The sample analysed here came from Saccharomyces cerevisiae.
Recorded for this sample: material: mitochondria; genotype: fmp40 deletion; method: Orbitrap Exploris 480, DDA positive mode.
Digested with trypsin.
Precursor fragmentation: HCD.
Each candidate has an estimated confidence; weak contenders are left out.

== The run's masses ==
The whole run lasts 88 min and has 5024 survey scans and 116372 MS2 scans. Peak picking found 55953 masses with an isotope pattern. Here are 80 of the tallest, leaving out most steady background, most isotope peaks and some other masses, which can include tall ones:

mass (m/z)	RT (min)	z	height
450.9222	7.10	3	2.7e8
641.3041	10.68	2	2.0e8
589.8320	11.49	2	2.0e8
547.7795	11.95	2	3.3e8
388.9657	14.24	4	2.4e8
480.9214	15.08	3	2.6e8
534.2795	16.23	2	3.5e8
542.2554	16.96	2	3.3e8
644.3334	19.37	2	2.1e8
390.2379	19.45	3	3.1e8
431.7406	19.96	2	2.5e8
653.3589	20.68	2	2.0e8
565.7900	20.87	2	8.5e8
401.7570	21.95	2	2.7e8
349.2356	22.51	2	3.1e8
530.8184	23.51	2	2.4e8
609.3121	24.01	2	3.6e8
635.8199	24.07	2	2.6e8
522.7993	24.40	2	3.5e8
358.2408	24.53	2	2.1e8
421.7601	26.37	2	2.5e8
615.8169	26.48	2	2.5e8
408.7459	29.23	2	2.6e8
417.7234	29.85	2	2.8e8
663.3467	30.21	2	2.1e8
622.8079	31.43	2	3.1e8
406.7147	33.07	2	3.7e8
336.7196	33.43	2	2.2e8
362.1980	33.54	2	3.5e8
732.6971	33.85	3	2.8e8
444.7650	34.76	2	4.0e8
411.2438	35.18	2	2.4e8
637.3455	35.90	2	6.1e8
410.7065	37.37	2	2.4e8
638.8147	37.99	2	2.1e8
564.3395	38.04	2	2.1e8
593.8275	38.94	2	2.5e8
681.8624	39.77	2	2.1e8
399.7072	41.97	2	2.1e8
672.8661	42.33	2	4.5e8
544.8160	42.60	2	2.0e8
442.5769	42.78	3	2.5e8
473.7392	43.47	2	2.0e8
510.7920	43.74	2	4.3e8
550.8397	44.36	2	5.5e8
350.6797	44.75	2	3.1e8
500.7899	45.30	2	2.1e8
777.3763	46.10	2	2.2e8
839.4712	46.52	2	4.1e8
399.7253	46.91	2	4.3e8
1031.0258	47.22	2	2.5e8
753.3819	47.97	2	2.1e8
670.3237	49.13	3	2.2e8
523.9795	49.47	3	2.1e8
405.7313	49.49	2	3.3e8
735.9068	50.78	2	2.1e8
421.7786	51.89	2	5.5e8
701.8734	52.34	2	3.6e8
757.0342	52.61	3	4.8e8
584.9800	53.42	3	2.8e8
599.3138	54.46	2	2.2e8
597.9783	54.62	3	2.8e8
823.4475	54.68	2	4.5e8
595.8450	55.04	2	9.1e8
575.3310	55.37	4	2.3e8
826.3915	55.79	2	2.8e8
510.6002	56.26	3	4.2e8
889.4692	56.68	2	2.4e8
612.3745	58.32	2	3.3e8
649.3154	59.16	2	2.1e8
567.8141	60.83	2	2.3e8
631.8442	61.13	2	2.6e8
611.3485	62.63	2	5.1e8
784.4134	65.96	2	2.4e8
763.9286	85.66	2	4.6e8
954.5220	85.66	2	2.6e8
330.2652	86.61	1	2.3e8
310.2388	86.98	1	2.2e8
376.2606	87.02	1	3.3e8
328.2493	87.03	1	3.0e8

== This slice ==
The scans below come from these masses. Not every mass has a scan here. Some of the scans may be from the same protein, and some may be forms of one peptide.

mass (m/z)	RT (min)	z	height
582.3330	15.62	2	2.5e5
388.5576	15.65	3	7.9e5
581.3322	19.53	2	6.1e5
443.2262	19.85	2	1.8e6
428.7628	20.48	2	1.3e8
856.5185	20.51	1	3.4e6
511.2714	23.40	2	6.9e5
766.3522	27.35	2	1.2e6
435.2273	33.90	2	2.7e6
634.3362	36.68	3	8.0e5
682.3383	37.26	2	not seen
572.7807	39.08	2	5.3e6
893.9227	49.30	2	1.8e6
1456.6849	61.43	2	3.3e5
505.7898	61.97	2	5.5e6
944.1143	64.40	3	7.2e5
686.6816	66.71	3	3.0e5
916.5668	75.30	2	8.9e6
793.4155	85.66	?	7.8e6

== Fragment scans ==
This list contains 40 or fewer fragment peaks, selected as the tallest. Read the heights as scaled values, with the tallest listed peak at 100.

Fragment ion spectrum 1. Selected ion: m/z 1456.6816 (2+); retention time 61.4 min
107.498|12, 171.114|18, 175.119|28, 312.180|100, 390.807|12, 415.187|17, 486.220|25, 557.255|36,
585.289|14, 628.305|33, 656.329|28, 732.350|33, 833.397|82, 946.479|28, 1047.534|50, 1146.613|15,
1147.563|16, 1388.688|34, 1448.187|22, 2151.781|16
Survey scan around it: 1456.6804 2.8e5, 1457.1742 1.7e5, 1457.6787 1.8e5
Top candidate: VAVEDAAAEN(deam)GFSFDNQVTITGTFDHR (medium); else VAVEDAAAENGFSFDNQVTITGTFDHR as its M+1 isotope (very low)
Either deamidation, or the instrument picked a heavier isotope.
Protein: Dihydrolipoyllysine-residue acetyltransferase component of pyruvate dehydrogenase complex, mitochondrial (LAT1, P12695)
Peaks accounted for (first sequence):
171.11,b2
175.12,y1
312.18,y2
415.19,AVED internal
557.26,y4-NH3
585.29,b6
656.33,b7
732.35,y6
833.40,y7
946.48,y8
1047.53,y9
1146.61,y10
1388.69,y12
1448.19,parent-NH3++

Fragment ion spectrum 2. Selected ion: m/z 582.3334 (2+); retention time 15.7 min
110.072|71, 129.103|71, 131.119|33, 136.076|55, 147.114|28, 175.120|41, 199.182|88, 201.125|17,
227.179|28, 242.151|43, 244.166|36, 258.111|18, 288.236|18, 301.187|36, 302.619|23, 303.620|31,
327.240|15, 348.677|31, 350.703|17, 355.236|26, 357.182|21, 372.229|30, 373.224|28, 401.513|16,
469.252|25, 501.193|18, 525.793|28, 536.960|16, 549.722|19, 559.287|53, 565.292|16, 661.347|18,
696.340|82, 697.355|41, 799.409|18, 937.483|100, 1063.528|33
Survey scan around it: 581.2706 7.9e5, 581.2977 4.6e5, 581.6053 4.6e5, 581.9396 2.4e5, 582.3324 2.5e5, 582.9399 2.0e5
Top candidate: IIGAIHGEPTR (high)
Protein: Leucine aminopeptidase 2 (LAP2, Q10740)
Peaks accounted for:
110.07,imm H
175.12,y1
199.18,a2
227.18,b2
242.15,IGA internal
327.24,a4
348.68,y6++
355.24,b4
373.22,y3
469.25,y9++
525.79,y10++
559.29,y5
696.34,y6
937.48,y9

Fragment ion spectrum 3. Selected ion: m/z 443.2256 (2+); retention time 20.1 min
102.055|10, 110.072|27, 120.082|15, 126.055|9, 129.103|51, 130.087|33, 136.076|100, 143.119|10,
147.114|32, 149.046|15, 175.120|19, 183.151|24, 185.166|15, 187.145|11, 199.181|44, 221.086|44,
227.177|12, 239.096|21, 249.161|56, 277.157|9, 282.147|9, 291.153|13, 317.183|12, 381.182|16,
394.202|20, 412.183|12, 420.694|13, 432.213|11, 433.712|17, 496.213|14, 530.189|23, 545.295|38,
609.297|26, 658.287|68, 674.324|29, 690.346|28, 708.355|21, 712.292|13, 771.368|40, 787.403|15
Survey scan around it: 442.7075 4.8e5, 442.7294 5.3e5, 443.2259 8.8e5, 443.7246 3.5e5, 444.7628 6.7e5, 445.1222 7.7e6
Top candidate: LYLDSM(ox)K (high)
Protein: MIOREX complex component 9 (MRX9, Q07349)
Peaks accounted for:
129.10,y1-H2O
130.09,y1-NH3
136.08,imm Y
147.11,y1
249.16,a2
277.16,b2
317.18,y3-CH4SO
381.18,y3
432.21,y4-CH4SO
496.21,y4
545.30,y5-CH4SO
609.30,y5

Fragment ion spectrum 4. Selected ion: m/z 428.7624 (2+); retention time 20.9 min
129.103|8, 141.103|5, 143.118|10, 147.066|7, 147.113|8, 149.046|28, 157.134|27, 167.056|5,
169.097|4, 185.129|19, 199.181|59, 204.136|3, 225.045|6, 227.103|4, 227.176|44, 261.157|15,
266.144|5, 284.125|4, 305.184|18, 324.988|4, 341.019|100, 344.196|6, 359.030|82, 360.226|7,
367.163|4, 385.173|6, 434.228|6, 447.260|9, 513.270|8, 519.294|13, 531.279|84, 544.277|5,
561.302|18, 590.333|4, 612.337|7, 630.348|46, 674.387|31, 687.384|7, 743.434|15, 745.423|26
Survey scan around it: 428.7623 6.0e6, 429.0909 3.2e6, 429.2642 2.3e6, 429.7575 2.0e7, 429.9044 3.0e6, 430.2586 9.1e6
Top candidate: ILVPEGTK (high)
Protein: Dihydrolipoyllysine-residue acetyltransferase component of pyruvate dehydrogenase complex, mitochondrial (LAT1, P12695)
Peaks accounted for:
129.10,y1-H2O
147.11,y1
199.18,a2
227.18,b2
266.14,y5++
284.13,PEG internal
305.18,y3
385.17,PEGT internal
434.23,y4
513.27,y5-H2O
531.28,y5
612.34,y6-H2O
630.35,y6
743.43,y7
Likely interfering peptide: LALNSVGGK (2+), giving b2 185.13, y2 204.14, y3 261.16, y4 360.23, y5 447.26, y6 561.30, y7 674.39, y8 745.42

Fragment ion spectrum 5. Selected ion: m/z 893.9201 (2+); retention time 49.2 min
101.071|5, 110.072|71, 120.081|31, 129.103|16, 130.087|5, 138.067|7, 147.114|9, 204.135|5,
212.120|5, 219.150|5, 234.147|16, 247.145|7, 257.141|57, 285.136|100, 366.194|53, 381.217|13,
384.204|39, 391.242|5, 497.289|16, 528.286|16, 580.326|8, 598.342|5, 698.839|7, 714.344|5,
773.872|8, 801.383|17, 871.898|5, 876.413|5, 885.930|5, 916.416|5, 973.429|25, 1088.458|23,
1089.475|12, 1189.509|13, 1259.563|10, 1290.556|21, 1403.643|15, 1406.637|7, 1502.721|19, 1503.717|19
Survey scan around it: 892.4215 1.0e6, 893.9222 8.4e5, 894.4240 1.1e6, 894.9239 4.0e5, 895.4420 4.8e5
Top candidate: HFVITTN(deam)GDSGEFFSK (high)
Protein: MIOREX complex component 9 (MRX9, Q07349)
Peaks accounted for:
110.07,imm H
120.08,imm F
129.10,y1-H2O
130.09,y1-NH3
147.11,y1
219.15,FV-CO internal
234.15,y2
247.15,FV internal
257.14,a2
285.14,b2
366.19,b3-H2O
381.22,y3
384.20,b3
497.29,b4
528.29,y4
580.33,b5-H2O
598.34,b5
714.34,y6
801.38,y7
916.42,y8
973.43,y9
1088.46,y10
1189.51,y11
1259.56,b12
1290.56,y12
1403.64,y13
1406.64,b13
1502.72,y14
1503.72,y14 iso1

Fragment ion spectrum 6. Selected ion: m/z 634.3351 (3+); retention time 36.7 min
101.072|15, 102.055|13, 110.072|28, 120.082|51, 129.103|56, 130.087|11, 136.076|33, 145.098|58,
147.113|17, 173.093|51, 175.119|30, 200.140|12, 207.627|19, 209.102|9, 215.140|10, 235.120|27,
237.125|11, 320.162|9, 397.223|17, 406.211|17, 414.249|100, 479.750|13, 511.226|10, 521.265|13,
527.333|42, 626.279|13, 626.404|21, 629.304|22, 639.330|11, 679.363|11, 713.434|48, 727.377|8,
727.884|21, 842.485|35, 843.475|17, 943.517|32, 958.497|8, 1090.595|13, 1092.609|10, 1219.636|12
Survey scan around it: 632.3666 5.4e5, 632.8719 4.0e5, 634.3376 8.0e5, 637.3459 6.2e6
Top candidate: TAFKPHEFTESVLPAAR (medium)
Peaks accounted for:
102.06,imm E
110.07,imm H
120.08,imm F
145.10,a2
173.09,b2
175.12,y1
207.63,y4++
235.12,PH internal
320.16,b3
397.22,y4-NH3
406.21,b7++
414.25,y4
479.75,b8++
521.27,b9-H2O++
527.33,y5
626.40,y6
629.30,b11-H2O++
713.43,y7
727.38,y13++
842.49,y8
943.52,y9
958.50,b8
1090.60,y10
1219.64,y11

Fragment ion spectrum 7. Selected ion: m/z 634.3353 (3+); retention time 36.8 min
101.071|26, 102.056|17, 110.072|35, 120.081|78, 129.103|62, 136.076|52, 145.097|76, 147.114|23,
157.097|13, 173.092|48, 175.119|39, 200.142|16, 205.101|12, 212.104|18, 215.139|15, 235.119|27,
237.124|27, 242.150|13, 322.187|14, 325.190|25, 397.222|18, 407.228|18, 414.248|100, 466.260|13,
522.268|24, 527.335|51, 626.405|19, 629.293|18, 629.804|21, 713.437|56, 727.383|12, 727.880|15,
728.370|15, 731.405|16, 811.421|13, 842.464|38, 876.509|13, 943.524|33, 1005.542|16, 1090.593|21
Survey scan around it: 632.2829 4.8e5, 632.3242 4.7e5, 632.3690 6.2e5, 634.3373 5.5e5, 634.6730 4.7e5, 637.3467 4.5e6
Top candidate: TAFKPHEFTESVLPAAR (medium)
Peaks accounted for:
102.06,imm E
110.07,imm H
120.08,imm F
145.10,a2
173.09,b2
175.12,y1
235.12,PH internal
397.22,y4-NH3
414.25,y4
527.34,y5
626.41,y6
629.29,b11-H2O++
713.44,y7
727.38,y13++
727.88,y13++ iso1
811.42,b7
842.46,y8
943.52,y9
1090.59,y10

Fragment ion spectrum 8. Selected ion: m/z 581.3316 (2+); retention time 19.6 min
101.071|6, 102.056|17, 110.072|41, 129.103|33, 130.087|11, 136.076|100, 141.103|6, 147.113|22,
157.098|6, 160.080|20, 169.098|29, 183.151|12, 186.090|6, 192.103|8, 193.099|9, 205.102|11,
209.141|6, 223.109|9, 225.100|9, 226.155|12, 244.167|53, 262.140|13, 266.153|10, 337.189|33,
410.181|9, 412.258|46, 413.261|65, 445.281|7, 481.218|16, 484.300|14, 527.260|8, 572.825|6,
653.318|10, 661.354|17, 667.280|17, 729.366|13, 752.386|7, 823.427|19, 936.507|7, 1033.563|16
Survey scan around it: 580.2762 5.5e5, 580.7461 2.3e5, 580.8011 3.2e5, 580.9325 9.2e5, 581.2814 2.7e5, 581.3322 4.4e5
Top candidate: KPIAVYVEDK (high)
Protein: Dihydrolipoyllysine-residue acetyltransferase component of pyruvate dehydrogenase complex, mitochondrial (LAT1, P12695)
Peaks accounted for:
102.06,imm E
129.10,y1-H2O
130.09,y1-NH3
136.08,imm Y
147.11,y1
226.16,b2
262.14,y2
572.83,parent-NH3++
653.32,y5
752.39,y6
823.43,y7
936.51,y8
1033.56,y9

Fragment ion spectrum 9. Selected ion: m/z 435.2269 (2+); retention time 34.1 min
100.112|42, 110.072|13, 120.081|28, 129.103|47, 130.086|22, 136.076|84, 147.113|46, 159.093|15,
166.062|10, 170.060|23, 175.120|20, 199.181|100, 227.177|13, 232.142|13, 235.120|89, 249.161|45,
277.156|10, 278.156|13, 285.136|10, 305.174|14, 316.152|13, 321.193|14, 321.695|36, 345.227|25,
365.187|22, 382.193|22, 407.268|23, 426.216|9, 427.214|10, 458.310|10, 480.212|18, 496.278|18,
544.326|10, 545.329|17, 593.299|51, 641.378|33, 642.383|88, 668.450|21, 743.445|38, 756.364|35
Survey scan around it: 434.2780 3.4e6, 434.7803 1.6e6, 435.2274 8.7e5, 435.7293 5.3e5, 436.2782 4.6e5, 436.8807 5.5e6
Compared with scan 3, this peptide measures about 16.00 Da lighter. The peaks in common include that scan's b2 and y1. Shifted by that mass: that scan's y3 to 365.19, y4 to 480.21, y5 to 593.30.
Top candidate: LYLDSMK (high)
Protein: MIOREX complex component 9 (MRX9, Q07349)
Peaks accounted for:
129.10,y1-H2O
130.09,y1-NH3
136.08,imm Y
147.11,y1
249.16,a2
277.16,b2
278.16,y2
316.15,LDS internal
365.19,y3
480.21,y4
593.30,y5
756.36,y6

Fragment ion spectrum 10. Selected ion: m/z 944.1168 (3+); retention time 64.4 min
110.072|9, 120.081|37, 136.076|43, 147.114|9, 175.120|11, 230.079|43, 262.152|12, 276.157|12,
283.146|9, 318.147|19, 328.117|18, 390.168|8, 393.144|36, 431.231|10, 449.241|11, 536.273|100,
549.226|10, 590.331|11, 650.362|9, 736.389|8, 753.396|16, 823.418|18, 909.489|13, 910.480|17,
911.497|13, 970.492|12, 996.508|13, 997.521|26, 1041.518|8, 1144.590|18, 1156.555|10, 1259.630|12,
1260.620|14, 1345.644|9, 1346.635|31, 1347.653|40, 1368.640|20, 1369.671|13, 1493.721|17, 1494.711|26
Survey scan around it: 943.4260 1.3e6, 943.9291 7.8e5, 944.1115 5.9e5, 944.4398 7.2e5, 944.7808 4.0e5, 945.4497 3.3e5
Top candidate: FSTLVQNLNDNTDPDDAFSTVPYEK (fairly high)
Protein: Leucine aminopeptidase 2 (LAP2, Q10740)
Peaks accounted for:
120.08,imm F
136.08,imm Y
147.11,y1
230.08,ND internal
276.16,y2
318.15,b3-H2O
328.12,DPD internal
390.17,PYE internal
431.23,b4-H2O
449.24,b4
536.27,y4
736.39,y6
823.42,y7
970.49,y8
1041.52,y9
1156.56,y10
1347.65,b12
1368.64,y12

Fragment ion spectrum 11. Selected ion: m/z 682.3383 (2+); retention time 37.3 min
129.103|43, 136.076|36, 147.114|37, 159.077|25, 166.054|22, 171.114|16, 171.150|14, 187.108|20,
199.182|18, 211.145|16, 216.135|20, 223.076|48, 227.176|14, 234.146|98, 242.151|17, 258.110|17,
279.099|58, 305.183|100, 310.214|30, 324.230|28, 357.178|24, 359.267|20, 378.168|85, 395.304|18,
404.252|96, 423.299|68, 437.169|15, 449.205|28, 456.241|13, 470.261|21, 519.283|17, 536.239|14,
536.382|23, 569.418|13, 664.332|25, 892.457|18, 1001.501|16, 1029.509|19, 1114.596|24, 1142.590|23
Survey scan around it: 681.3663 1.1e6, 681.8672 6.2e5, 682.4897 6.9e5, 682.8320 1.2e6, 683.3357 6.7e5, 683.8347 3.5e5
Top candidate: unknown

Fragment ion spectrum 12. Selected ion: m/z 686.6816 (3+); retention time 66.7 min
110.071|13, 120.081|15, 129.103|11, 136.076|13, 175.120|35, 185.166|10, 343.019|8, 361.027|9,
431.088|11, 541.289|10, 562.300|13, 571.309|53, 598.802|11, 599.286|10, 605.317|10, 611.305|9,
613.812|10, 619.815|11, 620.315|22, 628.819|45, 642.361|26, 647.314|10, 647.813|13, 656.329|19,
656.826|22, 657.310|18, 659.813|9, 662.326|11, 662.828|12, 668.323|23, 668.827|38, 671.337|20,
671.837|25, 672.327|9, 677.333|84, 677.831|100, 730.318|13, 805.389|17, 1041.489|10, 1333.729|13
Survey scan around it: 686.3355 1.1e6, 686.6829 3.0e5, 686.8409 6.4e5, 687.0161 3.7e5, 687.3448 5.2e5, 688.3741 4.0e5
Top candidate: KEGDQLSPGEVIAEIETDK (fairly high)
Protein: Dihydrolipoyllysine-residue acetyltransferase component of pyruvate dehydrogenase complex, mitochondrial (LAT1, P12695)
Peaks accounted for:
129.10,y1-H2O
605.32,y5
671.34,b6
805.39,y7
1041.49,b10

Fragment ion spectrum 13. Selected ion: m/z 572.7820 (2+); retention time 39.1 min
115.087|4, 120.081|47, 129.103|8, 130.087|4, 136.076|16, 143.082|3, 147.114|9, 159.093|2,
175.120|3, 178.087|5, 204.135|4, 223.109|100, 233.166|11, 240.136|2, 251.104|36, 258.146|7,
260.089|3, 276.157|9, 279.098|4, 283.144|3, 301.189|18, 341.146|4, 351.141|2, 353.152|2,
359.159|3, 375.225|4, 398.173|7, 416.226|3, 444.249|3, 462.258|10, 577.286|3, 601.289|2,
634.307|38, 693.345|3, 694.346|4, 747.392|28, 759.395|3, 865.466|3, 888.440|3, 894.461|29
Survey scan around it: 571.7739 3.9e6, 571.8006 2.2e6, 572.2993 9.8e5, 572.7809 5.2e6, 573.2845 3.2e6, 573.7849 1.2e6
Top candidate: SYFLGDSVEK (high)
Protein: MIOREX complex component 9 (MRX9, Q07349)
Peaks accounted for:
120.08,imm F
129.10,y1-H2O
130.09,y1-NH3
136.08,imm Y
147.11,y1
223.11,a2
251.10,b2
258.15,y2-H2O
260.09,GDS internal
276.16,y2
359.16,GDSV internal
375.23,y3
398.17,b3
444.25,y4-H2O
462.26,y4
577.29,y5
634.31,y6
747.39,y7
894.46,y8

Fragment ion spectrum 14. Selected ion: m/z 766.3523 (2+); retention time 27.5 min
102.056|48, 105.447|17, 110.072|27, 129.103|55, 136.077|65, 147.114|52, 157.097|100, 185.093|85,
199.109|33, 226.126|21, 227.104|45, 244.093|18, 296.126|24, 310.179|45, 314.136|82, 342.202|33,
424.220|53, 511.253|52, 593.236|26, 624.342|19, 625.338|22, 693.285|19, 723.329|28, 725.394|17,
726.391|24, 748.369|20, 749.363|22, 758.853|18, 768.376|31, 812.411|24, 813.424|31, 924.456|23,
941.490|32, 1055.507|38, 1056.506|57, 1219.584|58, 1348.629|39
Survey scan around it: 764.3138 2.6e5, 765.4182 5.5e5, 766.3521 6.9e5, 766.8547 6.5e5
Top candidate: SPEYDQSTLSNYK (high)
Protein: Leucine aminopeptidase 2 (LAP2, Q10740)
Peaks accounted for:
102.06,imm E
129.10,y1-H2O
136.08,imm Y
147.11,y1
157.10,a2
185.09,b2
199.11,PE-CO internal
227.10,PE internal
244.09,DQ internal
296.13,b3-H2O
310.18,y2
314.14,b3
424.22,y3
511.25,y4
624.34,y5
725.39,y6
812.41,y7
1055.51,y9

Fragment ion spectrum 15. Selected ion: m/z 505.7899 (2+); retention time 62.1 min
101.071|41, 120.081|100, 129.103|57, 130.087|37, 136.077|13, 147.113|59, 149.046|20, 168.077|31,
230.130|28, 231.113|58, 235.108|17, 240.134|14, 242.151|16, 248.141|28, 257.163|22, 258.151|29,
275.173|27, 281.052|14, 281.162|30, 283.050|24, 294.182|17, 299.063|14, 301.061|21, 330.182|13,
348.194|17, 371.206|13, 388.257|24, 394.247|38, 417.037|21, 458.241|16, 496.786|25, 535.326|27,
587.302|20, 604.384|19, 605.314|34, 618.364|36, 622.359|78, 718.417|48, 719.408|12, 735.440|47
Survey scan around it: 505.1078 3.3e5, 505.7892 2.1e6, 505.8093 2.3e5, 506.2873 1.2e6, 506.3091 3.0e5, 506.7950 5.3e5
Top candidate: QFLSFLQK (high)
Protein: MIOREX complex component 9 (MRX9, Q07349)
Peaks accounted for:
101.07,a1
120.08,imm F
129.10,y1-H2O
130.09,y1-NH3
147.11,y1
235.11,SF internal
242.15,LQ internal
248.14,a2
257.16,y2-H2O
275.17,y2
330.18,FLS-H2O internal
348.19,FLS internal
371.21,b3-H2O
388.26,y3
458.24,b4-H2O
496.79,parent-H2O++
535.33,y4
605.31,b5-H2O
622.36,y5
718.42,y6-NH3
735.44,y6

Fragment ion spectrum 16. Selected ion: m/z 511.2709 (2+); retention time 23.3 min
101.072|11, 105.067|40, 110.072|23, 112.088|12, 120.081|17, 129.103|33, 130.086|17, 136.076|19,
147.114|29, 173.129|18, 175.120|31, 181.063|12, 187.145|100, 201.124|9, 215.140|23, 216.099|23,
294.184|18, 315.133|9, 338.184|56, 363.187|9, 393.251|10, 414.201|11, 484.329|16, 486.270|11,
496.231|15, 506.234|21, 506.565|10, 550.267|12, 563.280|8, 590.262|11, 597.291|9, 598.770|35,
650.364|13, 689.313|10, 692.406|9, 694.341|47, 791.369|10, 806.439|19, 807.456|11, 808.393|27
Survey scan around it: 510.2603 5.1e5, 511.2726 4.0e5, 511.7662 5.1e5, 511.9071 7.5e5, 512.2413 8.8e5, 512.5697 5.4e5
Top candidate: SQNAEVVFK (high)
Protein: Leucine aminopeptidase 2 (LAP2, Q10740)
Peaks accounted for:
101.07,imm Q
120.08,imm F
129.10,y1-H2O
130.09,y1-NH3
147.11,y1
216.10,b2
294.18,y2
315.13,NAE internal
338.18,y6-NH3++
393.25,y3
414.20,NAEV internal
692.41,y6
806.44,y7
Likely interfering peptide: TLNPSFSEK (2+), giving b2 215.14, y3 363.19, y5 597.29, y6 694.34, y7 808.39

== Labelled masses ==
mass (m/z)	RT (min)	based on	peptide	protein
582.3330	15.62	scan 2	IIGAIHGEPTR	LAP2
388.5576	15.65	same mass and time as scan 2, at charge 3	IIGAIHGEPTR	LAP2
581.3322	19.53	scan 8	KPIAVYVEDK	LAT1
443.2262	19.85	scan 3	LYLDSM(ox)K	MRX9
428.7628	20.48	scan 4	ILVPEGTK	LAT1
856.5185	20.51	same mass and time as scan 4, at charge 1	ILVPEGTK	LAT1
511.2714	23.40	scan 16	SQNAEVVFK	LAP2
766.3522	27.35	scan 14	SPEYDQSTLSNYK	LAP2
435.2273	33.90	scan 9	LYLDSMK	MRX9
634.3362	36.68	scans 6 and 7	TAFKPHEFTESVLPAAR (uncertain)	-
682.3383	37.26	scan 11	unknown	-
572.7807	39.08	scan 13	SYFLGDSVEK	MRX9
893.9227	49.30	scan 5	HFVITTN(deam)GDSGEFFSK	MRX9
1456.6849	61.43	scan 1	VAVEDAAAEN(deam)GFSFDNQVTITGTFDHR (uncertain)	LAT1
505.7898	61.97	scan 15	QFLSFLQK	MRX9
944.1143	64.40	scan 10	FSTLVQNLNDNTDPDDAFSTVPYEK	LAP2
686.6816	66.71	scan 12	KEGDQLSPGEVIAEIETDK	LAT1
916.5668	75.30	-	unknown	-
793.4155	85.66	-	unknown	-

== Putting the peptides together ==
- Scans 1, 4, 8 and 12: 4 peptides of Dihydrolipoyllysine-residue acetyltransferase component of pyruvate dehydrogenase complex, mitochondrial (LAT1, P12695). These scans cover residues 57-75, 91-98, 104-113 and 430-456 of its 482 residues.
- Scans 2, 10, 14 and 16: 4 peptides of Leucine aminopeptidase 2 (LAP2, Q10740). These scans cover residues 53-65, 373-383, 407-431 and 593-601 of its 671 residues.
- Scans 3, 5, 9, 13 and 15: 4 peptides of MIOREX complex component 9 (MRX9, Q07349). These scans cover residues 242-249, 264-273, 307-313 and 388-403 of its 420 residues.